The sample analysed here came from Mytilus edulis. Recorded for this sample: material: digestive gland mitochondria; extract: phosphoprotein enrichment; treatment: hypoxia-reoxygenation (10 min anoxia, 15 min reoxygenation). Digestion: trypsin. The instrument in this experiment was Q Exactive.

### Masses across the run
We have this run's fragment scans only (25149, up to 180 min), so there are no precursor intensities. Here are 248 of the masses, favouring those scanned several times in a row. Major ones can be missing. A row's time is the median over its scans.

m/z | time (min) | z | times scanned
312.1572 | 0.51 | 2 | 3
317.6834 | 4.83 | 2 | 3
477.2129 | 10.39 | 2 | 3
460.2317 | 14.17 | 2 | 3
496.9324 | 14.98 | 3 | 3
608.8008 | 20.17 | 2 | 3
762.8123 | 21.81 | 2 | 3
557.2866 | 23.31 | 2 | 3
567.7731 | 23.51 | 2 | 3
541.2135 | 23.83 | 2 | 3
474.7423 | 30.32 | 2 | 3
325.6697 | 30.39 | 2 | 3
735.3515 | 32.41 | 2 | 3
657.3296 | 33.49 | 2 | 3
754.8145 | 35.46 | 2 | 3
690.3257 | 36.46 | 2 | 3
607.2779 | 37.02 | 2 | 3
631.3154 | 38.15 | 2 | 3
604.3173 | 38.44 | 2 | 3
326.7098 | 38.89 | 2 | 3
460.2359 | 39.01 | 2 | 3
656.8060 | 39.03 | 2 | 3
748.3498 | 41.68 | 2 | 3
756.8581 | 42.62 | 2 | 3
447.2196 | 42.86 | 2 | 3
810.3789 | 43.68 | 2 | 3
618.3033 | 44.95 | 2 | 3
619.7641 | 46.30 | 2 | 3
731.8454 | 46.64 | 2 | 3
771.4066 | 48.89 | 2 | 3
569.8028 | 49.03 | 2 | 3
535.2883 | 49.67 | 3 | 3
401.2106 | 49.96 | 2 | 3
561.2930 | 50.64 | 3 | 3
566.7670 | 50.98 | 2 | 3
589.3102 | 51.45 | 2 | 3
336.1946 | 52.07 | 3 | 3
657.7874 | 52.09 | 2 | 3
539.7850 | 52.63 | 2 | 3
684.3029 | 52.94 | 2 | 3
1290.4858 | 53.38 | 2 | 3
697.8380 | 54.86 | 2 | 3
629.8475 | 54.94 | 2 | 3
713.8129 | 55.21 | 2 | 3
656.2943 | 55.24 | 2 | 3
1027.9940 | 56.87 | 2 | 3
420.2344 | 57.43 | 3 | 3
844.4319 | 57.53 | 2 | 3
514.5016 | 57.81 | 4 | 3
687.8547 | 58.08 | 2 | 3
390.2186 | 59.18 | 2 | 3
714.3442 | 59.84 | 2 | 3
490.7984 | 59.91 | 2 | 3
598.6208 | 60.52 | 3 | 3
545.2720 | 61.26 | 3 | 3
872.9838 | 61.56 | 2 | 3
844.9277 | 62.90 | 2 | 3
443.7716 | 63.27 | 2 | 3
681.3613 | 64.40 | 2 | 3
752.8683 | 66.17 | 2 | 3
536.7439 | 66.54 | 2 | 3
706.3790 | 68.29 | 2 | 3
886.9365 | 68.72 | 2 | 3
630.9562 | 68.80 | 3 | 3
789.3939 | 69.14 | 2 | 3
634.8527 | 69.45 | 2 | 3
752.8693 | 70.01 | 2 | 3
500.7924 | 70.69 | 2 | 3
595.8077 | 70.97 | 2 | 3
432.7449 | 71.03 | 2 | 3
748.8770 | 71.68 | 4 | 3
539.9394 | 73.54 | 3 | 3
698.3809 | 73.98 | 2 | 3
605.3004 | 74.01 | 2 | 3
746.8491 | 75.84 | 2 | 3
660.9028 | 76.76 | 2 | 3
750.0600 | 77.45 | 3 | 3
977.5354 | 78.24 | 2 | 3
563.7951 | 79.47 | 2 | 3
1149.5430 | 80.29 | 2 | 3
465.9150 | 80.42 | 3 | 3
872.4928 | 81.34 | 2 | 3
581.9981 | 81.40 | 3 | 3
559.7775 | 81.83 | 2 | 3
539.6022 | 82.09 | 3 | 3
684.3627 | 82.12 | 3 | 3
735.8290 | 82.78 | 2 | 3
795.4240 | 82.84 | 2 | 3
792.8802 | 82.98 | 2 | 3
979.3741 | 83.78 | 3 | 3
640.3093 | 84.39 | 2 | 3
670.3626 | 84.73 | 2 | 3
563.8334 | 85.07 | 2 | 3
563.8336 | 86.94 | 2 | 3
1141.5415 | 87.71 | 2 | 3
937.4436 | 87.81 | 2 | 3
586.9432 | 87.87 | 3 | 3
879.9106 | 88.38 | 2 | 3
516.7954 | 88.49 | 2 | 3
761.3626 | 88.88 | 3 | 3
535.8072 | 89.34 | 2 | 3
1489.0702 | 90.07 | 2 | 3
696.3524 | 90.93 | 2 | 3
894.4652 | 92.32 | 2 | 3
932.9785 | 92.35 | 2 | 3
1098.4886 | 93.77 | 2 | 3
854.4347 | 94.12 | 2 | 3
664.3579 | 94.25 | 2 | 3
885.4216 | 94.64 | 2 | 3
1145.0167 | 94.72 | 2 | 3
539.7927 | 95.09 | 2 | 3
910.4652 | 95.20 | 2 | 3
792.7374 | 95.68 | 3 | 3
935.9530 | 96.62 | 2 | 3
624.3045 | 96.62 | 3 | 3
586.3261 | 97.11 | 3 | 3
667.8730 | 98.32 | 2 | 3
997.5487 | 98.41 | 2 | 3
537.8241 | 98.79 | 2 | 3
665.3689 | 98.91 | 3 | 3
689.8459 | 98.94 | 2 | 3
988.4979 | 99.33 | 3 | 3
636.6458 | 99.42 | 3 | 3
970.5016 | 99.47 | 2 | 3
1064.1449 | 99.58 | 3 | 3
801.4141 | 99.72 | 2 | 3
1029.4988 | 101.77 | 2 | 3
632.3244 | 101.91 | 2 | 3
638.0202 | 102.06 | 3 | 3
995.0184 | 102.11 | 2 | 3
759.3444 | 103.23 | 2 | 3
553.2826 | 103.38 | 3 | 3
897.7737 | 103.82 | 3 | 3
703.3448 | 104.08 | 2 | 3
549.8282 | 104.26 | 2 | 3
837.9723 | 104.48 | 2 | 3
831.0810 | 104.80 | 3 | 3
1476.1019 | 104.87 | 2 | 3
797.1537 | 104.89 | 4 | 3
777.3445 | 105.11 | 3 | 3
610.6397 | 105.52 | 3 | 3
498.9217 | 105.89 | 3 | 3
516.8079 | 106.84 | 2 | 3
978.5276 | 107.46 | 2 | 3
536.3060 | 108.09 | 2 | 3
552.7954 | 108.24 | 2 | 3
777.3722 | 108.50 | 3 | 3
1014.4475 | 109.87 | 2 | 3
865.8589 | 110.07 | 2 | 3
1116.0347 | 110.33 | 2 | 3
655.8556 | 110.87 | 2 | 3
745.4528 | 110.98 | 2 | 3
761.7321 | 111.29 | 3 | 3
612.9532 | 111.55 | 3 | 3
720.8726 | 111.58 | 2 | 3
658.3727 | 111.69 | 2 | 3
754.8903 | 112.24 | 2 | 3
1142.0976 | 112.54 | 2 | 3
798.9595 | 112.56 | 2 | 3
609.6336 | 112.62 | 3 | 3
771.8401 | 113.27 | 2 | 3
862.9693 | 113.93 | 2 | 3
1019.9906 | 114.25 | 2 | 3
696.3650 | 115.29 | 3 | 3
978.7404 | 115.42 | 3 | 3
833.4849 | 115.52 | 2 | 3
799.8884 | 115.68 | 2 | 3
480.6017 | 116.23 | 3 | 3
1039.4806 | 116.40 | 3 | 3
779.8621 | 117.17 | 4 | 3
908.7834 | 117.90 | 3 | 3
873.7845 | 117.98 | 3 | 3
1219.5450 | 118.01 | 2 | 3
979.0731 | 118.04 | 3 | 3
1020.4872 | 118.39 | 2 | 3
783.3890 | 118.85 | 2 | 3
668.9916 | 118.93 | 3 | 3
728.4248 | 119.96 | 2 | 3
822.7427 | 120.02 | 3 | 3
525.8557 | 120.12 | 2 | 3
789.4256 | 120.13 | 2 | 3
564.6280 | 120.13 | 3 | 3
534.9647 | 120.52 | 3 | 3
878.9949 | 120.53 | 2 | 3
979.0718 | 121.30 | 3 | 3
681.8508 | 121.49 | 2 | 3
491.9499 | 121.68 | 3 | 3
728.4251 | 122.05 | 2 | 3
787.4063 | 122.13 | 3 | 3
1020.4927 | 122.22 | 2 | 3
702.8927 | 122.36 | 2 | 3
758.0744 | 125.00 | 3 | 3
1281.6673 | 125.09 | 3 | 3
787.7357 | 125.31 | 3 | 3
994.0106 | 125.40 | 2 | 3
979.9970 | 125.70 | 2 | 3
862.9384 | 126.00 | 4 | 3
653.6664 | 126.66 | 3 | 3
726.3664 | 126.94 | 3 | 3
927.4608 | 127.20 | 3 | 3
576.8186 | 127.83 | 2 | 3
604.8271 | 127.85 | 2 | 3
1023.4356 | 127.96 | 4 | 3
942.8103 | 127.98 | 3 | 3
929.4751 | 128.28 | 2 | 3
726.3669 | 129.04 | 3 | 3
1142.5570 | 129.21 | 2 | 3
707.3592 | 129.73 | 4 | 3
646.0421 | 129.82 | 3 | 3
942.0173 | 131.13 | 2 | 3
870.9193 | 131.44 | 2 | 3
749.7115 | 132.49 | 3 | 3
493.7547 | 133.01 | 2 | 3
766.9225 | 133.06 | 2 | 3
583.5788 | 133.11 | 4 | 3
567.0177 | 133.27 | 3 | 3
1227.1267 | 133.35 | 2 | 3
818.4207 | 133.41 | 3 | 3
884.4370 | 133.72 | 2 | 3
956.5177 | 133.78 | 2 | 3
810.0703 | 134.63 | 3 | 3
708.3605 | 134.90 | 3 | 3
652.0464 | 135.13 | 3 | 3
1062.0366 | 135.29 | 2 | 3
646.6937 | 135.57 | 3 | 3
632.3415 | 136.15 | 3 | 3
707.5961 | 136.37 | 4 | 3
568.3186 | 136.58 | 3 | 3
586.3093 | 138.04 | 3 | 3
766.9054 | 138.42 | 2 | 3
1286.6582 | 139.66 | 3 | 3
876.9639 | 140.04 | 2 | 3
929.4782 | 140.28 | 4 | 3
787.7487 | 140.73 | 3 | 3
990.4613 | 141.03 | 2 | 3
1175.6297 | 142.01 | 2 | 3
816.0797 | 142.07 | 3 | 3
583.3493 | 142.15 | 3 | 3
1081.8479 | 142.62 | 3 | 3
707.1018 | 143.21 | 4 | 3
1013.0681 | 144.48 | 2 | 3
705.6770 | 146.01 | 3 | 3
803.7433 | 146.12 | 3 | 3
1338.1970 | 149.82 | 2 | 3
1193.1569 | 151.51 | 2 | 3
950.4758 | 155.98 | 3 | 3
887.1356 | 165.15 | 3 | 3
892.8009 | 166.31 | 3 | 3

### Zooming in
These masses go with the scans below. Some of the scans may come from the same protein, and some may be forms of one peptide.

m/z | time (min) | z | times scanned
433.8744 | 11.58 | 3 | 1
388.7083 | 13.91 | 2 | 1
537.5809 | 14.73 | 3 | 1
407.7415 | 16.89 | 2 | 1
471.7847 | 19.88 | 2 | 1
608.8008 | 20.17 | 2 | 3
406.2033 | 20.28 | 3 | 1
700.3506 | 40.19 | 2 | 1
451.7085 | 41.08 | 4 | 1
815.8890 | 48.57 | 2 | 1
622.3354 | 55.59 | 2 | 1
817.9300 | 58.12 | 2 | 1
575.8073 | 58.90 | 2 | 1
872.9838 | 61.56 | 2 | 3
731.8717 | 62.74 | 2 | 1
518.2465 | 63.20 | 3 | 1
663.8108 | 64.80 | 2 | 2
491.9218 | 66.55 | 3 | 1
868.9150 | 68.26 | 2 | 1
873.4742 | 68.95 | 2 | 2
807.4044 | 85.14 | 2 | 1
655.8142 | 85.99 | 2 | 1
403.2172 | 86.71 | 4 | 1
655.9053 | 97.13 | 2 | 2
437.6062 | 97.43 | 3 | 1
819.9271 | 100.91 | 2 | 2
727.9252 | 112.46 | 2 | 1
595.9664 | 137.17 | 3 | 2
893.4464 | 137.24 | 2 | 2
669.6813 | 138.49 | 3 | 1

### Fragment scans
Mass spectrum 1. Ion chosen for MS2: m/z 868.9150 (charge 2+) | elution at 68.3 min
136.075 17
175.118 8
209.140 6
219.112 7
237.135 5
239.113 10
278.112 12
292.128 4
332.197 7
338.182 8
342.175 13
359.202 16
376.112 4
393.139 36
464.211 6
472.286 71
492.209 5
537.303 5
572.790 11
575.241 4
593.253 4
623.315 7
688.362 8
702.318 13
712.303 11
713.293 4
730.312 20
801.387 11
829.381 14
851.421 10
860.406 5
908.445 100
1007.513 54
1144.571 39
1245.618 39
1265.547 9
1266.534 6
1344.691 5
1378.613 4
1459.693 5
Labelled peaks: Imm-Y at 136.075; y1 at 175.118; int HV-CO at 209.140; int HV at 237.135; int TH at 239.113; b2 at 278.112; int VTH at 338.182; y3-NH3 at 342.175; y3 at 359.202; b3-NH3 at 376.112; b3 at 393.139; a4 at 464.211; y4 at 472.286; b4 at 492.209; y10²⁺ at 572.790; b5-H2O at 575.241; b5 at 593.253; y11²⁺ at 623.315; y6 at 688.362; a6 at 702.318; b6-H2O at 712.303; b6-NH3 at 713.293; b6 at 730.312; a7 at 801.387; b7 at 829.381; y7 at 851.421; parent-NH3²⁺ at 860.406; y8 at 908.445; y9 at 1007.513; y10 at 1144.571; y11 at 1245.618; b11 at 1265.547; y12 at 1344.691; b12 at 1378.613
Candidates:
1. YNDVTHVGYTDLPSR, high
Source protein: proton-translocating NAD(P)(+) transhydrogenase (MEDL_67660, A0A8S3VMN0)

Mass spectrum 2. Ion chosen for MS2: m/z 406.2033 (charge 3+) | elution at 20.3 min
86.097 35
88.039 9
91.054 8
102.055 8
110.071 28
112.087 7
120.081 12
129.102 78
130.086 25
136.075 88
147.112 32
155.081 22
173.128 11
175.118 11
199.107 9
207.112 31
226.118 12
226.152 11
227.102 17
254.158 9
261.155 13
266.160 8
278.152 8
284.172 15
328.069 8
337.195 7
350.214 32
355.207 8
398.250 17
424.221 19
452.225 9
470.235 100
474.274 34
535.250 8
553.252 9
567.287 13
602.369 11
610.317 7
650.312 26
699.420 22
Labelled peaks: Imm-D at 88.039; Imm-E at 102.055; Imm-R-NH3 at 112.087; y1-H2O at 129.102; y1-NH3 at 130.086; Imm-Y at 136.075; y1 at 147.112; int PT at 199.107; int PE at 227.102; b2 at 254.158; y2 at 261.155; b3-H2O at 337.195; b3 at 355.207; y3 at 424.221; b4-H2O at 452.225; b4 at 470.235; y4-H2O at 535.250; b5 at 567.287; y5 at 650.312
Candidates:
1. RPTDPPEYNK, high
Source protein: proton-translocating NAD(P)(+) transhydrogenase (MEDL_67660, A0A8S3VMN0)

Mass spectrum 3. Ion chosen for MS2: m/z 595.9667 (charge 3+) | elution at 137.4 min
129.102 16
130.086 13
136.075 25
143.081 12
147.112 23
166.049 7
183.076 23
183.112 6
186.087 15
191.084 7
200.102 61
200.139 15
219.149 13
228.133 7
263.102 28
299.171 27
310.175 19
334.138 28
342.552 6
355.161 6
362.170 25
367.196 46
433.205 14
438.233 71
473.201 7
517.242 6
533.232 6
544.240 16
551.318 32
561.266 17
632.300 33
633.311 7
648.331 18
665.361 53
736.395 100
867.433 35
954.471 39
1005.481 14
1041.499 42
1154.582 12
Labelled peaks: y1-H2O at 129.102; y1-NH3 at 130.086; Imm-Y at 136.075; y1 at 147.112; b2-NH3 at 183.076; int AN at 186.087; b2 at 200.102; int QV-CO at 200.139; int QV at 228.133; int FD at 263.102; b3 at 299.171; y2 at 310.175; int FDA at 334.138; int VFD at 362.170; y3 at 367.196; int VFDA at 433.205; y4 at 438.233; b5-NH3 at 544.240; y5 at 551.318; b5 at 561.266; b6 at 632.300; y6-NH3 at 648.331; y6 at 665.361; y7 at 736.395; y8 at 867.433; y9 at 954.471; y10 at 1041.499; y11 at 1154.582
Candidates:
1. AQVFDALSSMANIAGYK, high
Source protein: proton-translocating NAD(P)(+) transhydrogenase (MEDL_67660, A0A8S3VMN0)

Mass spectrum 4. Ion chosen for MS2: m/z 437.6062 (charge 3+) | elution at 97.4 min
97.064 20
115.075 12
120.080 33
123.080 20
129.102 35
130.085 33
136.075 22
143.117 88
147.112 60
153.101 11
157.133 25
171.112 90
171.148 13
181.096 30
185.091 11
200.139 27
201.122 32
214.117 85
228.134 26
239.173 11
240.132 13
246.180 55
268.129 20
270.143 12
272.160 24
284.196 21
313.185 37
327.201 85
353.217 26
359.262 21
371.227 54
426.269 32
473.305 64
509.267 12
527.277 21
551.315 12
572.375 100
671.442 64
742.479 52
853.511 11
Labelled peaks: y1-H2O at 129.102; y1-NH3 at 130.085; a2 at 143.117; y1 at 147.112; b2-H2O at 153.101; b2 at 171.112; int SP at 185.091; int NL-CO at 200.139; int IS at 201.122; int VN at 214.117; int NL at 228.134; y2 at 246.180; int PTA at 270.143; int AIS at 272.160; b3 at 284.196; int VVN at 313.185; int VNL at 327.201; b4-H2O at 353.217; y3 at 359.262; b4 at 371.227; int VVNL at 426.269; y4 at 473.305; b6-H2O at 551.315; y5 at 572.375; y6 at 671.442; y7 at 742.479
Candidates:
1. VAISPTAVVNLVK, high
Source protein: proton-translocating NAD(P)(+) transhydrogenase (MEDL_67660, A0A8S3VMN0)

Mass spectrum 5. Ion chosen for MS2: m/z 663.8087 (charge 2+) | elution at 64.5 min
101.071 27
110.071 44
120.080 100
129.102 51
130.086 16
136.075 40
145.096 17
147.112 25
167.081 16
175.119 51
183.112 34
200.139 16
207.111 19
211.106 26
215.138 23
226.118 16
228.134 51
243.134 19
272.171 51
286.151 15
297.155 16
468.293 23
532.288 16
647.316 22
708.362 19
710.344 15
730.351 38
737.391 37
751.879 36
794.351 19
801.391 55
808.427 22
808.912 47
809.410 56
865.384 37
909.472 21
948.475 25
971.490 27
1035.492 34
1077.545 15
Labelled peaks: Imm-F at 120.080; y1 at 175.119; a2 at 200.139; b2-NH3 at 211.106; b2 at 228.134; y2 at 272.171; b3-H2O at 297.155; y4-CH4SO at 468.293; y4 at 532.288; y5 at 647.316; y6-CH4SO at 730.351; y6 at 794.351; y7-CH4SO at 801.391; y7 at 865.384; y9-CH4SO at 1035.492
Candidates:
1. LNSFAM(+15.99)DM(+15.99)IPR, fairly high
Source protein: proton-translocating NAD(P)(+) transhydrogenase (MEDL_67660, A0A8S3VMN0)

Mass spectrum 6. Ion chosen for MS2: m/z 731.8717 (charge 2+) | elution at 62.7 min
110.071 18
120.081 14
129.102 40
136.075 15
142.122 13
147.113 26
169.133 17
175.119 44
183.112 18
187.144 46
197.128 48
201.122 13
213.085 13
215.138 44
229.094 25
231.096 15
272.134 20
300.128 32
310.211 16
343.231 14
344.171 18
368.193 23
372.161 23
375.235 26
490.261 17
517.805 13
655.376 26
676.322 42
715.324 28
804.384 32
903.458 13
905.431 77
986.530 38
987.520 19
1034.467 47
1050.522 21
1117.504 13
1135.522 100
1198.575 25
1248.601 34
Labelled peaks: y1 at 175.119; int IS-H2O at 183.112; a2 at 187.144; b2-H2O at 197.128; int IS at 201.122; int TE-H2O at 213.085; b2 at 215.138; int TE at 231.096; b3-H2O at 310.211; y3 at 375.235; y4 at 490.261; y6 at 676.322; y7 at 804.384; y8 at 905.431; y9 at 1034.467; y10-H2O at 1117.504; y10 at 1135.522; y11 at 1248.601
Candidates:
1. LTITETQGEDISR, high
Source protein: DNAI1 (MEDL_55957, A0A8S3UJ48)

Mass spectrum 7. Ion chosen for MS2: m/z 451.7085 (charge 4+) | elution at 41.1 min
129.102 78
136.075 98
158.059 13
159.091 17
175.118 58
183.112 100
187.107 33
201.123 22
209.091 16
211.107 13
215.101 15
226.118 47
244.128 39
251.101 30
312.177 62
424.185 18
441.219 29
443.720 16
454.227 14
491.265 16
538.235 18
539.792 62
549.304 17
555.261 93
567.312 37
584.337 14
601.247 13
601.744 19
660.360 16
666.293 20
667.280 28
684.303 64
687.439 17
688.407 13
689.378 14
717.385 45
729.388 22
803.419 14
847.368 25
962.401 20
Labelled peaks: Imm-Y at 136.075; y1 at 175.118; int VD-CO at 187.107; a2 at 201.123; b2-H2O at 211.107; int VD at 215.101; int DK at 244.128; y2 at 312.177; y6²⁺ at 424.185; y3 at 441.219; b4-H2O at 454.227; y4-NH3 at 538.235; y4 at 555.261; b5-H2O at 567.312; y9-H2O²⁺ at 601.247; y9-H2O²⁺ isotope at 601.744; y5-H2O at 666.293; y5-NH3 at 667.280; y5 at 684.303; y6 at 847.368; y7 at 962.401
Candidates:
1. EVDKIQEDYENEHR, high
Source protein: Tropomyosin (MEDL_61074, A0A8S3V3P1)

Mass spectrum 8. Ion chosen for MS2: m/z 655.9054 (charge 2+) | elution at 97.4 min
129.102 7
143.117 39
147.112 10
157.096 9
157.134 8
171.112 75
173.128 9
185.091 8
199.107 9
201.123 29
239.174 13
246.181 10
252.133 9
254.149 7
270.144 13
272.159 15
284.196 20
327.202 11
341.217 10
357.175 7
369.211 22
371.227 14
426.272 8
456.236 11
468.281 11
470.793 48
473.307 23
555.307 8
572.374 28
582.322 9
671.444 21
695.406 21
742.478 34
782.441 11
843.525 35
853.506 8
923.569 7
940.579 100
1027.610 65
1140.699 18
The same neutral mass as scan 4, at another charge and at about the same time. Recurring here: scan 4's b3, b4, y1, y2, y4, y5, y6 and y7.
Labelled peaks: y1-H2O at 129.102; a2 at 143.117; y1 at 147.112; int SP-CO at 157.096; b2 at 171.112; int IS-CO at 173.128; int SP at 185.091; int PT at 199.107; int IS at 201.123; y2 at 246.181; int PTA-H2O at 252.133; int AIS-H2O at 254.149; int PTA at 270.144; int AIS at 272.159; b3 at 284.196; int VNL at 327.202; int SPTA at 357.175; int AISP at 369.211; b4 at 371.227; int VVNL at 426.272; b5 at 468.281; y9²⁺ at 470.793; y4 at 473.307; y5 at 572.374; int PTAVVN at 582.322; y6 at 671.444; y7 at 742.478; y8 at 843.525; y9 at 940.579; y10 at 1027.610; y11 at 1140.699
Candidates:
1. VAISPTAVVNLVK, high
Source protein: proton-translocating NAD(P)(+) transhydrogenase (MEDL_67660, A0A8S3VMN0)

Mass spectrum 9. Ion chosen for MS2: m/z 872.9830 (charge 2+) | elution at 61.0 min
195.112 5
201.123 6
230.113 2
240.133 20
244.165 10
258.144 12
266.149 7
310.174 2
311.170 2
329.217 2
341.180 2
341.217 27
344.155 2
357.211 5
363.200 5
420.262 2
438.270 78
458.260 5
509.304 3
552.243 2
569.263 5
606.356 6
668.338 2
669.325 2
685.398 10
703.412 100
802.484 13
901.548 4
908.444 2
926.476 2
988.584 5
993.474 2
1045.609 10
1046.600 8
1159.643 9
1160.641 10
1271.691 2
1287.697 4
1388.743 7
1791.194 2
Labelled peaks: int PP at 195.112; int SI at 201.123; int TQ at 230.113; b3-H2O at 240.133; y2 at 244.165; b3 at 258.144; int PPA at 266.149; a4 at 329.217; y3 at 341.217; int TQN at 344.155; b4 at 357.211; int PPAP at 363.200; y4-H2O at 420.262; y4 at 438.270; b5 at 458.260; y5 at 509.304; y6 at 606.356; y7 at 703.412; y8 at 802.484; y9 at 901.548; y10 at 988.584; y11 at 1045.609; y12 at 1159.643; y12 isotope at 1160.641; y13 at 1287.697; y14 at 1388.743
Candidates:
1. GSIVTQNGSVVPPAPPPK, high
Source protein: proton-translocating NAD(P)(+) transhydrogenase (MEDL_67660, A0A8S3VMN0)

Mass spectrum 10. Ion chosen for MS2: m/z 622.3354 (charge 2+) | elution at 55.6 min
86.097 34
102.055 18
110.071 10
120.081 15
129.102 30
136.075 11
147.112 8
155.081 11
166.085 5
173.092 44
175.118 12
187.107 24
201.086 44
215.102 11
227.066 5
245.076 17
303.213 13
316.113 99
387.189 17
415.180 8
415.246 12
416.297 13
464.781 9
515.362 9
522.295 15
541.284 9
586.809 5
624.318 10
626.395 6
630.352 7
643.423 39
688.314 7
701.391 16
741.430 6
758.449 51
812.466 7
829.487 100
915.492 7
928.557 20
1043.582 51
Labelled peaks: Imm-L/I at 86.097; Imm-E at 102.055; y1-H2O at 129.102; y1 at 147.112; a2 at 173.092; int DV-CO at 187.107; b2 at 201.086; int DV at 215.102; int ED-H2O at 227.066; int ED at 245.076; y2 at 303.213; b3 at 316.113; a4 at 387.189; b4 at 415.180; y7²⁺ at 415.246; y3 at 416.297; y8²⁺ at 464.781; y4 at 515.362; y9²⁺ at 522.295; y10²⁺ at 586.809; y5-NH3 at 626.395; y5 at 643.423; y6-NH3 at 741.430; y6 at 758.449; y7-NH3 at 812.466; y7 at 829.487; y8 at 928.557; y9 at 1043.582
Candidates:
1. AEDVADQVLRK, high
Source protein: ERV29 (MEDL_10644, A0A8S3QGC0)

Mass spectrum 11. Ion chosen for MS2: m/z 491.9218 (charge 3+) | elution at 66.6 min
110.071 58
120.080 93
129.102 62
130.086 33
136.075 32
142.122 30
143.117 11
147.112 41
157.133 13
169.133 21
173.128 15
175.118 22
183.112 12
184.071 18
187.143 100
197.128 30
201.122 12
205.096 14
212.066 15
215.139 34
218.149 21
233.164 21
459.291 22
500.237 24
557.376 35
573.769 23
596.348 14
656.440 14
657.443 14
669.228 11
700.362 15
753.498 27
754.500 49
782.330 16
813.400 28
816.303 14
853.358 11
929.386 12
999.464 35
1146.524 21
Labelled peaks: Imm-H at 110.071; Imm-F at 120.080; y1-H2O at 129.102; y1-NH3 at 130.086; y1 at 147.112; a2 at 187.143; b2-H2O at 197.128; y2-NH3 at 201.122; int FG at 205.096; b2 at 215.139; y2 at 218.149; y5 at 459.291; y10²⁺ at 500.237; y11²⁺ at 573.769; y6 at 596.348; b7-H2O at 700.362; y8 at 813.400; y10 at 999.464; y11 at 1146.524
Candidates:
1. ITIFGEGC(+57.02)HGALAK, high
Source protein: Electron transfer flavoprotein-ubiquinone oxidoreductase (MEDL_55155, A0A8S3UL54)

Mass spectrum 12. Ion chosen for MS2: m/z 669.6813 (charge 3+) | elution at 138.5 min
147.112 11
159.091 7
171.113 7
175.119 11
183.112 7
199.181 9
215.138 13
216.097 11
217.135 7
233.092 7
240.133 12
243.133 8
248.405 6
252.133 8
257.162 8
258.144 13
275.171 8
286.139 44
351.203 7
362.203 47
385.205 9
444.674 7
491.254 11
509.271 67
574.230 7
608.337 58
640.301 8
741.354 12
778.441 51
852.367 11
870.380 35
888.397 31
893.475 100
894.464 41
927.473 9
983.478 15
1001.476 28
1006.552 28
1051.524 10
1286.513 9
Labelled peaks: y1 at 147.112; b2 at 171.113; int EL-CO at 215.138; int SQ at 216.097; int EL at 243.133; y2-H2O at 257.162; y2-NH3 at 258.144; y2 at 275.171; int IDG at 286.139; y3 at 362.203; int DGLV at 385.205; y4-H2O at 491.254; y4 at 509.271; y5 at 608.337; y7 at 778.441; b9-H2O at 870.380; b9 at 888.397; y8 at 893.475; b10 at 1001.476; y9 at 1006.552
Candidates:
1. LGGTVDDTELIDGLVFSQK, high
Source protein: T-complex protein 1 subunit delta (MEDL_32612, A0A8S3SBG8)

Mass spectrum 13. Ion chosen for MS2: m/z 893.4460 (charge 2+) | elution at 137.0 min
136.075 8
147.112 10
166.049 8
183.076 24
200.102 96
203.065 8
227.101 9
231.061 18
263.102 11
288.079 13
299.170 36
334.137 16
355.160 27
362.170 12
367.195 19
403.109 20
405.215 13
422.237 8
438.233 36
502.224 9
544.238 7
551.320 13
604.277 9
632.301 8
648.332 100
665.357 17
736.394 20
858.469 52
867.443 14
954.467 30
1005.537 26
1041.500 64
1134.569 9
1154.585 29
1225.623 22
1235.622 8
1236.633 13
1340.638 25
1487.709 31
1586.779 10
Same neutral mass as scan 3, at another charge and at about the same time. Shared peaks include that scan's y4, y5, y6, y7, y8, y9, y10 and y11.
Labelled peaks: Imm-Y at 136.075; y1 at 147.112; b2-NH3 at 183.076; b2 at 200.102; int FD at 263.102; b3 at 299.170; int FDA at 334.137; int VFD at 362.170; y3 at 367.195; int IAGY at 405.215; y4 at 438.233; b5-NH3 at 544.238; y5 at 551.320; b6 at 632.301; y6-NH3 at 648.332; y6 at 665.357; y7 at 736.394; y8 at 867.443; y9 at 954.467; y10 at 1041.500; y11 at 1154.585; y12 at 1225.623; y13 at 1340.638; y14 at 1487.709; y15 at 1586.779
Candidates:
1. AQVFDALSSMANIAGYK, high
Source protein: proton-translocating NAD(P)(+) transhydrogenase (MEDL_67660, A0A8S3VMN0)

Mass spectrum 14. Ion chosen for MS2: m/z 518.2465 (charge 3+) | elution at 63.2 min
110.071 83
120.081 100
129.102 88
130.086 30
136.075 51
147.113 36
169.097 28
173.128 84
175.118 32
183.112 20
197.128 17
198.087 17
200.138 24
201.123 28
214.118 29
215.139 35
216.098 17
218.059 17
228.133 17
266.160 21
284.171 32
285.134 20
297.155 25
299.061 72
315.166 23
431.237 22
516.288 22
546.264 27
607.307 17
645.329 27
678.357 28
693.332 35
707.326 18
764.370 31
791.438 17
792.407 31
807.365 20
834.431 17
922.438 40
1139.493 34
Labelled peaks: Imm-H at 110.071; Imm-F at 120.081; y1-H2O at 129.102; y1-NH3 at 130.086; y1 at 147.113; int TV-CO at 173.128; int TV-H2O at 183.112; int NT-H2O at 198.087; int TV at 201.123; b2 at 214.118; int NT at 216.098; int GC(+57.02) at 218.059; y2-H2O at 266.160; y2 at 284.171; int FH at 285.134; b3-H2O at 297.155; b3 at 315.166; y3 at 431.237; y4 at 546.264; y5 at 693.332; y6 at 764.370; y8 at 922.438; y10 at 1139.493
Candidates:
1. VNTVGC(+57.02)GTAFDFHK, high
Source protein: DNAI1 (MEDL_55957, A0A8S3UJ48)

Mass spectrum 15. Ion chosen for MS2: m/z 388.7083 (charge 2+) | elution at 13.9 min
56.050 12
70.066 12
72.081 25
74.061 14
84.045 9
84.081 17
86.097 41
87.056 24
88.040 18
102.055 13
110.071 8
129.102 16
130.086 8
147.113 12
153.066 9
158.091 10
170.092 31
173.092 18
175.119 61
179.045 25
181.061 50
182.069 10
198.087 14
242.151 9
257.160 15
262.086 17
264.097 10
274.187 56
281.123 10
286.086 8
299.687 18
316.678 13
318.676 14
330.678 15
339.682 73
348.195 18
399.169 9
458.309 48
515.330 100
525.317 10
Labelled peaks: Imm-V at 72.081; Imm-L/I at 86.097; a1 at 87.056; y1-NH3 at 158.091; y1 at 175.119; b2-CH4SO at 198.087; int GAI at 242.151; y2-NH3 at 257.160; b2 at 262.086; y2 at 274.187; y4 at 458.309; y5 at 515.330
Candidates:
1. NM(+15.99)GAIVR, high
Source protein: proton-translocating NAD(P)(+) transhydrogenase (MEDL_67660, A0A8S3VMN0)

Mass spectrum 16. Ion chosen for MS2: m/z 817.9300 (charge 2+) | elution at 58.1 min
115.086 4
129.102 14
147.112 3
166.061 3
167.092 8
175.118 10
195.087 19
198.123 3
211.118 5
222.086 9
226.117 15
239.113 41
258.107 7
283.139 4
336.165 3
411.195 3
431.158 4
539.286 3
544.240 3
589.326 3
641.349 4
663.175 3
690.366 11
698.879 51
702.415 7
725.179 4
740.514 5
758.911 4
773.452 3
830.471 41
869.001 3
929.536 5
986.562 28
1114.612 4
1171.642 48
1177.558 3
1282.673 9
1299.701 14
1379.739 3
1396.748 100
Labelled peaks: y1 at 175.118; int PQ-CO at 198.123; a2 at 211.118; int PQ at 226.117; b2 at 239.113; int PQG at 283.139; b3 at 336.165; int PQGQ at 411.195; y5 at 589.326; y13-H2O²⁺ at 641.349; y14-NH3²⁺ at 690.366; y14²⁺ at 698.879; y6 at 702.415; y7 at 773.452; y8 at 830.471; y9 at 929.536; y10 at 986.562; y11 at 1114.612; y12 at 1171.642; y13-NH3 at 1282.673; y13 at 1299.701; y14-NH3 at 1379.739; y14 at 1396.748
Candidates:
1. THPQGQGVGALTALER, high
Source protein: Peroxisomal carnitine O-octanoyltransferase (MEDL_62705, A0A8S3V3E1)

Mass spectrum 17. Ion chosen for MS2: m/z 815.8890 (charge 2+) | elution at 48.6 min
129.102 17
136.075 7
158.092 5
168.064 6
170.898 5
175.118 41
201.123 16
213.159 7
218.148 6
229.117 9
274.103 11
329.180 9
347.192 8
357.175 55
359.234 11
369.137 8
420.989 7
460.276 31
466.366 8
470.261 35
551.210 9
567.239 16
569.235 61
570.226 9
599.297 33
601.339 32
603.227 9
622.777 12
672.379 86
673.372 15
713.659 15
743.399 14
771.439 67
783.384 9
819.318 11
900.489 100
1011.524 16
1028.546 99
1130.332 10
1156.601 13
Labelled peaks: y1-NH3 at 158.092; y1 at 175.118; int EV-CO at 201.123; int EV at 229.117; b3 at 274.103; int QEV at 357.175; y3 at 359.234; y5 at 601.339; b6 at 603.227; y6 at 672.379; y7 at 771.439; y8 at 900.489; y9-NH3 at 1011.524; y9 at 1028.546; y10 at 1156.601
Candidates:
1. SGESNQQEVANQLAR, high
Source protein: DNAJC13 (MEDL_42823, A0A8S3TFT9)

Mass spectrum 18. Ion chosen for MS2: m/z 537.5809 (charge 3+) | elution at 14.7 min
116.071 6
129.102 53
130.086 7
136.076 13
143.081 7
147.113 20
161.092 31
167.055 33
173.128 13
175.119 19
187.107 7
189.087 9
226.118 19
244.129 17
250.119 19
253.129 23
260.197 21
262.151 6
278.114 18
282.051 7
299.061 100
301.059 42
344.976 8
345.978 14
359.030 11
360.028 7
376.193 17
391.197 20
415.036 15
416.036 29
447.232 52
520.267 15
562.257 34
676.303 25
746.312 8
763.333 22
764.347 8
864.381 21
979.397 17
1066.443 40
Labelled peaks: a2 at 161.092; y1 at 175.119; b2 at 189.087; y2 at 262.151; y3 at 376.193; y4 at 447.232; y5 at 562.257; y6 at 676.303; y7-NH3 at 746.312; y7 at 763.333; y8 at 864.381; y9 at 979.397; y10 at 1066.443
Candidates:
1. TSIDKSDTSNDANSR, high
Source protein: DNAI1 (MEDL_55957, A0A8S3UJ48)

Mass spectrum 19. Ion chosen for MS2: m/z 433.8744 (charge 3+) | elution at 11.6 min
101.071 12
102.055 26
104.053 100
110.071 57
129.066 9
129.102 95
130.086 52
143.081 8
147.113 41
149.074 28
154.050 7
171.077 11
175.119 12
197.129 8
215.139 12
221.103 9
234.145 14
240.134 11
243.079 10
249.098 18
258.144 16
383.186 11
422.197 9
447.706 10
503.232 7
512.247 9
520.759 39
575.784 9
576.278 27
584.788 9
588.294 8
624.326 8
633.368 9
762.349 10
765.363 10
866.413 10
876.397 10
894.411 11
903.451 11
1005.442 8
Labelled peaks: Imm-Q at 101.071; Imm-E at 102.055; Imm-M at 104.053; Imm-H at 110.071; y1-H2O at 129.102; y1-NH3 at 130.086; y1 at 147.113; b2-NH3 at 243.079; y2-H2O at 258.144; y8-NH3²⁺ at 512.247; y8²⁺ at 520.759; y9-H2O²⁺ at 575.784; y9-NH3²⁺ at 576.278; y9²⁺ at 584.788; y7 at 903.451
Candidates:
1. MQHLRDENEK, fairly high
Source protein: Tropomyosin (MEDL_61074, A0A8S3V3P1)

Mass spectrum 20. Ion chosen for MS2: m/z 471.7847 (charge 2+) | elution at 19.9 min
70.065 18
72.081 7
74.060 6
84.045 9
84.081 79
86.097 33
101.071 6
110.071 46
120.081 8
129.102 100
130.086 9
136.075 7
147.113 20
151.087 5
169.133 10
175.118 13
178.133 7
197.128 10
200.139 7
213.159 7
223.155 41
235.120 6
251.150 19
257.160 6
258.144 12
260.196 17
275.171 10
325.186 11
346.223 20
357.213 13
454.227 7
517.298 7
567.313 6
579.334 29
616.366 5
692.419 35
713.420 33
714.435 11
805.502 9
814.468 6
Labelled peaks: Imm-P at 70.065; Imm-V at 72.081; Imm-L/I at 86.097; Imm-H at 110.071; y1 at 175.118; a2 at 223.155; b2 at 251.150; b3-H2O at 346.223; y5 at 579.334; y6 at 692.419; y7 at 805.502
Candidates:
1. HILPHVAR, fairly high
Source protein: ERV29 (MEDL_10644, A0A8S3QGC0)

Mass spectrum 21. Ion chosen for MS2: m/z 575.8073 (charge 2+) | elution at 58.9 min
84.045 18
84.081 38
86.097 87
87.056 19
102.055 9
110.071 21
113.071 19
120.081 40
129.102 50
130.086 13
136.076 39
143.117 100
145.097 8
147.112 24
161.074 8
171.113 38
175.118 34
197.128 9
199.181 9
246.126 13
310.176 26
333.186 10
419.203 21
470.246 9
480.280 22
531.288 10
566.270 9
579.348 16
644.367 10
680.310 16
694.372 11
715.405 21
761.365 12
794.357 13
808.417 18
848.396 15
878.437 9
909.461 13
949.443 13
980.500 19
Labelled peaks: Imm-K-NH3 at 84.081; Imm-L/I at 86.097; Imm-N at 87.056; y1-H2O at 129.102; y1-NH3 at 130.086; Imm-Y at 136.076; a2 at 143.117; y1 at 147.112; b2 at 171.113; y2 at 310.176; y4 at 480.280; y5 at 579.348; y6 at 694.372; y7 at 808.417; y8 at 909.461; y9 at 980.500
Candidates:
1. GIATNDVGIYK, high
Source protein: Electron transfer flavoprotein-ubiquinone oxidoreductase (MEDL_55155, A0A8S3UL54)

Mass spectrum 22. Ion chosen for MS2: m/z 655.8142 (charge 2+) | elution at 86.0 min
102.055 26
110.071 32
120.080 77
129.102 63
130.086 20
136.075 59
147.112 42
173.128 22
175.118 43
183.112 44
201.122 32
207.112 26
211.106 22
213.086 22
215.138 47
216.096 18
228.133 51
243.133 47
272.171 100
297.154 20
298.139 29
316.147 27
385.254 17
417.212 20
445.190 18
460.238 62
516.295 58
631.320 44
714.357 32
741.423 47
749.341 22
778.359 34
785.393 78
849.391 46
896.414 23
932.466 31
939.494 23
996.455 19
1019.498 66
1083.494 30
Compared with scan 5, this peptide measures about 15.99 Da lighter. Shared peaks include that scan's b2, y1 and y2. Moved by the same mass: scan 5's y4 to 516.295, y5 to 631.320, y6 to 778.359, y7 to 849.391.
Labelled peaks: Imm-F at 120.080; y1 at 175.118; b2-NH3 at 211.106; b2 at 228.133; y2 at 272.171; b3-H2O at 297.154; b3-NH3 at 298.139; y3 at 385.254; y4 at 516.295; y5 at 631.320; y6-CH4SO at 714.357; y6 at 778.359; y7-CH4SO at 785.393; y7 at 849.391; y8-CH4SO at 932.466; y8 at 996.455; y9-CH4SO at 1019.498; y9 at 1083.494
Candidates:
1. LNSFAM(+15.99)DMIPR, high
Source protein: proton-translocating NAD(P)(+) transhydrogenase (MEDL_67660, A0A8S3VMN0)

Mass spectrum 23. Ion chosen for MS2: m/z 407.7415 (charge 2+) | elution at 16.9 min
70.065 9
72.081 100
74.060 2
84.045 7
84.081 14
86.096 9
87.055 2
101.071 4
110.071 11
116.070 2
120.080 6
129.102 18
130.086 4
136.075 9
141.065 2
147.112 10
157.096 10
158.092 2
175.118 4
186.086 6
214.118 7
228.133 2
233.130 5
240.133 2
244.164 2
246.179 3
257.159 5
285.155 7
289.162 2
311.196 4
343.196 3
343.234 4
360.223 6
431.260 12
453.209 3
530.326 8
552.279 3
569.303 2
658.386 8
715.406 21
Labelled peaks: Imm-V at 72.081; Imm-K-NH3 at 84.081; Imm-N at 87.055; a2 at 129.102; y1-NH3 at 130.086; y1 at 147.112; b2 at 157.096; int AN-CO at 158.092; int AN at 186.086; b3 at 214.118; int GAV at 228.133; y2 at 246.179; a4 at 257.159; b4 at 285.155; y3-NH3 at 343.196; y3 at 360.223; y4 at 431.260; y5 at 530.326; b7-NH3 at 552.279; b7 at 569.303; y7 at 658.386; y8 at 715.406
Candidates:
1. VGGAVANVK, high
Source protein: Tumor protein D54 (MEDL_47213, A0A8S3TTF4)

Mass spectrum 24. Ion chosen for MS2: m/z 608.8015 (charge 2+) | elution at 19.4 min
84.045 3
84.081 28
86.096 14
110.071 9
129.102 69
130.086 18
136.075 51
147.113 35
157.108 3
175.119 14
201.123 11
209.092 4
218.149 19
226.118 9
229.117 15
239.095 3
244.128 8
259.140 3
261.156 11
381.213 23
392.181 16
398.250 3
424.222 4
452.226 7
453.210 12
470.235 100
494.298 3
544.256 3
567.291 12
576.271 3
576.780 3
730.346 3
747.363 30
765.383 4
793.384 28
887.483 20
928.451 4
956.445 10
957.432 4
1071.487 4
The same neutral mass as scan 2, in a different charge state. Recurring here: scan 2's b4, b5, y1, y2 and y3.
Labelled peaks: Imm-E-H2O at 84.045; Imm-K-NH3 at 84.081; y1-H2O at 129.102; y1-NH3 at 130.086; Imm-Y at 136.075; y1 at 147.113; y2-NH3 at 244.128; y2 at 261.156; y3 at 424.222; b4-H2O at 452.226; b4-NH3 at 453.210; b4 at 470.235; b5 at 567.291; y6-NH3 at 730.346; y6 at 747.363; a7 at 765.383; b7 at 793.384; a8 at 928.451; b8 at 956.445
Candidates:
1. RPTDPPEYNK, high
Source protein: proton-translocating NAD(P)(+) transhydrogenase (MEDL_67660, A0A8S3VMN0)

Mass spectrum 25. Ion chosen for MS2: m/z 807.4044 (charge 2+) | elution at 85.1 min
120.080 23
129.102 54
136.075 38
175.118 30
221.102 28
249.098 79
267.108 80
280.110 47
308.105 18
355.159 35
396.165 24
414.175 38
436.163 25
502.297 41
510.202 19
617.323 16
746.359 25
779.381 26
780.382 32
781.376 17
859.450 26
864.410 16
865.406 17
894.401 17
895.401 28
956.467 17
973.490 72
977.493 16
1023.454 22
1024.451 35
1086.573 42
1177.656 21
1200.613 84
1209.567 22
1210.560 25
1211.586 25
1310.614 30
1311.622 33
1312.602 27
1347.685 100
Labelled peaks: Imm-F at 120.080; y1 at 175.118; b2-H2O at 249.098; b2 at 267.108; b3-H2O at 396.165; b3 at 414.175; y4 at 502.297; b4-H2O at 510.202; y5 at 617.323; y6 at 746.359; y7 at 859.450; y8-NH3 at 956.467; y8 at 973.490; y9 at 1086.573; y10 at 1200.613; y11 at 1347.685
Candidates:
1. EHFNINLEDEVVR, fairly high
Source protein: proton-translocating NAD(P)(+) transhydrogenase (MEDL_67660, A0A8S3VMN0)

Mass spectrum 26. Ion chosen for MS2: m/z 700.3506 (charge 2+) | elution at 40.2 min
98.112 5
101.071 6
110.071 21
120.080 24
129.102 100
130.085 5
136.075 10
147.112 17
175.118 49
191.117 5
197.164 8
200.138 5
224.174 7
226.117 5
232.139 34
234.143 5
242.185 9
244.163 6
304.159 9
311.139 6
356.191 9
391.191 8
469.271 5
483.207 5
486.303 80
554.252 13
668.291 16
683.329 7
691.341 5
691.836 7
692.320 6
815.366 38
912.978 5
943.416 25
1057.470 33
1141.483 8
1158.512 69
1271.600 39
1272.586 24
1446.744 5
Labelled peaks: Imm-Q at 101.071; Imm-F at 120.080; Imm-Y at 136.075; y1 at 175.118; b2-H2O at 224.174; b2 at 242.185; y2 at 304.159; y3 at 391.191; y4 at 554.252; y5 at 668.291; parent-H2O²⁺ at 691.341; parent-NH3²⁺ at 691.836; y6 at 815.366; y7 at 943.416; y8 at 1057.470; y9-NH3 at 1141.483; y9 at 1158.512; y10 at 1271.600
Candidates:
1. KLTNQFNYSER, high
Source protein: DNAI1 (MEDL_55957, A0A8S3UJ48)

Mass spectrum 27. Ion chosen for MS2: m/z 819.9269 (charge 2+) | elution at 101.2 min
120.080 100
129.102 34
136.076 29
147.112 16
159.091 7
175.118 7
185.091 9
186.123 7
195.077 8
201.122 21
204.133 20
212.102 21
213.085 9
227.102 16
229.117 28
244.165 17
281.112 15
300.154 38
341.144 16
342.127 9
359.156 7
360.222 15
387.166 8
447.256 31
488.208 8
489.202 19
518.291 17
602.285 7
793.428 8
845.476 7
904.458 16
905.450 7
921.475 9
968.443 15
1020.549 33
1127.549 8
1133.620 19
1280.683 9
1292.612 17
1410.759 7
Labelled peaks: Imm-F at 120.080; y1-H2O at 129.102; y1 at 147.112; y2-H2O at 186.123; y2 at 204.133; b2-H2O at 212.102; b2-NH3 at 213.085; b3-H2O at 341.144; b3-NH3 at 342.127; b3 at 359.156; y4 at 360.222; y5 at 447.256; b4-H2O at 488.208; b4-NH3 at 489.202; y6 at 518.291; b5-NH3 at 602.285; y8 at 793.428; y9-NH3 at 904.458; y9 at 921.475; y10 at 1020.549; y11 at 1133.620; y12 at 1280.683
Candidates:
1. QTEFIVQQFASGVGK, high
Source protein: Peroxisomal carnitine O-octanoyltransferase (MEDL_62705, A0A8S3V3E1)

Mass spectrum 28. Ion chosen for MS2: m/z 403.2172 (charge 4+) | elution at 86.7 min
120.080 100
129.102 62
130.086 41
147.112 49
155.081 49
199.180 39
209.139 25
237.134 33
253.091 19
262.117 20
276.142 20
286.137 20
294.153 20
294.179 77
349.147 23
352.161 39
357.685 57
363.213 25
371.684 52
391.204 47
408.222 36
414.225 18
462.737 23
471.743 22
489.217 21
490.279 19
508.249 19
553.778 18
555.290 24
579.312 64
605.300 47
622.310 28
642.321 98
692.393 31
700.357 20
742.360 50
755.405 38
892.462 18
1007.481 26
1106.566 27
Labelled peaks: Imm-F at 120.080; y1-H2O at 129.102; y1-NH3 at 130.086; y1 at 147.112; int PG at 155.081; int VH-CO at 209.139; int VH at 237.134; int DH at 253.091; int FN at 262.117; int GVH at 294.153; y2 at 294.179; int SFN at 349.147; int HVD at 352.161; int PGVH at 391.204; y3 at 408.222; int HVDH at 489.217; y9²⁺ at 553.778; y4 at 555.290; int PGVHVD at 605.300; y10²⁺ at 622.310; y5 at 642.321; y12²⁺ at 700.357; y6 at 755.405; y7 at 892.462; y8 at 1007.481; y9 at 1106.566
Candidates:
1. IPGVHVDHLSFNFK, high
Source protein: Peroxisomal carnitine O-octanoyltransferase (MEDL_62705, A0A8S3V3E1)

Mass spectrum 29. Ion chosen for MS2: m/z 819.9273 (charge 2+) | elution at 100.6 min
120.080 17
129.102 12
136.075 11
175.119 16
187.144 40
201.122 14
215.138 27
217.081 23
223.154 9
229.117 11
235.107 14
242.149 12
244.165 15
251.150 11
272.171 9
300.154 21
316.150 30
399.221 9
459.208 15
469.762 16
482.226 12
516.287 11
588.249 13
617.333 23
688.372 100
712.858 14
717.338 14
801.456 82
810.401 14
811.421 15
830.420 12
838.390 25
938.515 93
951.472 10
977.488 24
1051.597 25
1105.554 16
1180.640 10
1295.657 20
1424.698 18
Labelled peaks: y1 at 175.119; a2 at 187.144; b2 at 215.138; int LH-CO at 223.154; int LH at 251.150; b4 at 459.208; y8²⁺ at 469.762; y4 at 516.287; b5 at 588.249; y5 at 617.333; y6 at 688.372; y12²⁺ at 712.858; y7 at 801.456; a7 at 810.401; b7 at 838.390; y8 at 938.515; b8 at 951.472; y9 at 1051.597; b10-H2O at 1105.554; y10 at 1180.640; y11 at 1295.657; y12 at 1424.698
Candidates:
1. TLEDELHIATNNLR, high
Source protein: Tropomyosin (MEDL_61074, A0A8S3V3P1)

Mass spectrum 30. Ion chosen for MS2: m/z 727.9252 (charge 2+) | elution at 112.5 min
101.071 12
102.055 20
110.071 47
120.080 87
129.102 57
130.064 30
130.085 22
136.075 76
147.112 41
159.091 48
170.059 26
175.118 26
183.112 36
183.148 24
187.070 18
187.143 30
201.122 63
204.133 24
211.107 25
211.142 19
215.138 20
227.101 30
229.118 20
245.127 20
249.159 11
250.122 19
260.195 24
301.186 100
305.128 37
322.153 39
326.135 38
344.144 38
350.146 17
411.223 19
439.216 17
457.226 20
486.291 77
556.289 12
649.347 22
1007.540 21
Labelled peaks: a1 at 102.055; y1-H2O at 129.102; y1-NH3 at 130.085; y1 at 147.112; a2 at 201.122; y2 at 204.133; b2-H2O at 211.107; b2 at 229.118; y3 at 301.186; b3-H2O at 326.135; b3 at 344.144; b4-H2O at 439.216; b4 at 457.226; b5 at 556.289
Candidates:
1. EVDIVITTALVPGK, high
Source protein: proton-translocating NAD(P)(+) transhydrogenase (MEDL_67660, A0A8S3VMN0)

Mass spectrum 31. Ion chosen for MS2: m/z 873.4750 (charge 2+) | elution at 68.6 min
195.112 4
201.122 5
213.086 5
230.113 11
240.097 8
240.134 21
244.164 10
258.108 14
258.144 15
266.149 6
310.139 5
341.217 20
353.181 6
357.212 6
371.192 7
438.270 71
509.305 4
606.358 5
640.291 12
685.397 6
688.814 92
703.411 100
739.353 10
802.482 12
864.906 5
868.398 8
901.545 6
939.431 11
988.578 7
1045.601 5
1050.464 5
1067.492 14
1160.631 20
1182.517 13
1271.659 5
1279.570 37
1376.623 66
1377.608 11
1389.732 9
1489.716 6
Against scan 9, this peptide measures about 0.98 Da heavier. Shared peaks include scan 9's y4, y5, y6, y7, y8, y9, y10 and y11. Shifted by that mass: that scan's y12 to 1160.631, y14 to 1389.732.
Labelled peaks: int PP at 195.112; int SI at 201.122; int TQ at 230.113; b3-H2O at 240.134; y2 at 244.164; b3 at 258.144; int PPA at 266.149; y3 at 341.217; b4 at 357.212; y4 at 438.270; y5 at 509.305; y6 at 606.358; y7 at 703.411; y8 at 802.482; y9 at 901.545; y10 at 988.578; y11 at 1045.601; y12 at 1160.631; y13-NH3 at 1271.659; y14 at 1389.732
Candidates:
1. GSIVTQN(+0.98)GSVVPPAPPPK, high
Source protein: proton-translocating NAD(P)(+) transhydrogenase (MEDL_67660, A0A8S3VMN0)

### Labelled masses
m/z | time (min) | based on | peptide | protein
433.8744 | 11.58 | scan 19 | MQHLRDENEK | Tropomyosin (A0A8S3V3P1)
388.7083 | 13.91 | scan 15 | NM(+15.99)GAIVR | proton-translocating NAD(P)(+) transhydrogenase (A0A8S3VMN0)
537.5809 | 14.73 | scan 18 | TSIDKSDTSNDANSR | DNAI1 (A0A8S3UJ48)
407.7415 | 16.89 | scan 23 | VGGAVANVK | Tumor protein D54 (A0A8S3TTF4)
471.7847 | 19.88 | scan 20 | HILPHVAR | ERV29 (A0A8S3QGC0)
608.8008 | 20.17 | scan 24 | RPTDPPEYNK | proton-translocating NAD(P)(+) transhydrogenase (A0A8S3VMN0)
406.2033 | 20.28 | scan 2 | RPTDPPEYNK | proton-translocating NAD(P)(+) transhydrogenase (A0A8S3VMN0)
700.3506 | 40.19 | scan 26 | KLTNQFNYSER | DNAI1 (A0A8S3UJ48)
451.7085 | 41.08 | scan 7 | EVDKIQEDYENEHR | Tropomyosin (A0A8S3V3P1)
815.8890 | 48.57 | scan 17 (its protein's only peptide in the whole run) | SGESNQQEVANQLAR | DNAJC13 (A0A8S3TFT9) (rests on one peptide)
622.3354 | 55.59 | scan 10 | AEDVADQVLRK | ERV29 (A0A8S3QGC0)
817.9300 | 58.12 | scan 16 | THPQGQGVGALTALER | Peroxisomal carnitine O-octanoyltransferase (A0A8S3V3E1)
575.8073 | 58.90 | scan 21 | GIATNDVGIYK | Electron transfer flavoprotein-ubiquinone oxidoreductase (A0A8S3UL54)
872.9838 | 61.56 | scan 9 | GSIVTQNGSVVPPAPPPK | proton-translocating NAD(P)(+) transhydrogenase (A0A8S3VMN0)
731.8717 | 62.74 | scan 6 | LTITETQGEDISR | DNAI1 (A0A8S3UJ48)
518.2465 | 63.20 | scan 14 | VNTVGC(+57.02)GTAFDFHK | DNAI1 (A0A8S3UJ48)
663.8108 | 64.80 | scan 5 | LNSFAM(+15.99)DM(+15.99)IPR | proton-translocating NAD(P)(+) transhydrogenase (A0A8S3VMN0)
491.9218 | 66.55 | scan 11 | ITIFGEGC(+57.02)HGALAK | Electron transfer flavoprotein-ubiquinone oxidoreductase (A0A8S3UL54)
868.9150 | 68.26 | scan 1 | YNDVTHVGYTDLPSR | proton-translocating NAD(P)(+) transhydrogenase (A0A8S3VMN0)
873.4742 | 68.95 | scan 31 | GSIVTQN(+0.98)GSVVPPAPPPK | proton-translocating NAD(P)(+) transhydrogenase (A0A8S3VMN0)
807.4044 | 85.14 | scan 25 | EHFNINLEDEVVR | proton-translocating NAD(P)(+) transhydrogenase (A0A8S3VMN0)
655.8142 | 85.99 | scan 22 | LNSFAM(+15.99)DMIPR | proton-translocating NAD(P)(+) transhydrogenase (A0A8S3VMN0)
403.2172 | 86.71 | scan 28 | IPGVHVDHLSFNFK | Peroxisomal carnitine O-octanoyltransferase (A0A8S3V3E1)
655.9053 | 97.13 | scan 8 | VAISPTAVVNLVK | proton-translocating NAD(P)(+) transhydrogenase (A0A8S3VMN0)
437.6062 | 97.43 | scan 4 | VAISPTAVVNLVK | proton-translocating NAD(P)(+) transhydrogenase (A0A8S3VMN0)
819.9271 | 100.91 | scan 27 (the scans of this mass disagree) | QTEFIVQQFASGVGK | Peroxisomal carnitine O-octanoyltransferase (A0A8S3V3E1)
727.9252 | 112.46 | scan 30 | EVDIVITTALVPGK | proton-translocating NAD(P)(+) transhydrogenase (A0A8S3VMN0)
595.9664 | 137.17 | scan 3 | AQVFDALSSMANIAGYK | proton-translocating NAD(P)(+) transhydrogenase (A0A8S3VMN0)
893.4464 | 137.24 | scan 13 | AQVFDALSSMANIAGYK | proton-translocating NAD(P)(+) transhydrogenase (A0A8S3VMN0)
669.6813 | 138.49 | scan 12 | LGGTVDDTELIDGLVFSQK | T-complex protein 1 subunit delta (A0A8S3SBG8)

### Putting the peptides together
- Scans 1, 2, 3, 4, 5, 8, 9, 13, 15, 22, 24, 25, 30 and 31: 9 peptides of proton-translocating NAD(P)(+) transhydrogenase (MEDL_67660, A0A8S3VMN0). These scans cover residues 67-79, 161-171, 175-191, 237-243, 302-315, 357-371, 395-425 and 566-575 of its 665 residues.
- Scans 6, 14, 18 and 26: 4 peptides of DNAI1 (MEDL_55957, A0A8S3UJ48). These scans cover residues 202-212, 278-290, 503-516 and 584-598 of its 731 residues.
- Scans 7, 19 and 29: 3 peptides of Tropomyosin (MEDL_61074, A0A8S3V3P1). These scans cover residues 17-26, 159-172 and 262-275 of its 294 residues.
- Scans 10 and 20: 2 peptides of ERV29 (MEDL_10644, A0A8S3QGC0). These scans cover residues 11-21 and 24-31 of its 270 residues.
- Scans 11 and 21: 2 peptides of Electron transfer flavoprotein-ubiquinone oxidoreductase (MEDL_55155, A0A8S3UL54). These scans cover residues 218-228 and 246-259 of its 623 residues.
- Scans 16, 27 and 28: 3 peptides of Peroxisomal carnitine O-octanoyltransferase (MEDL_62705, A0A8S3V3E1). These scans cover residues 81-95, 200-213 and 263-278 of its 663 residues.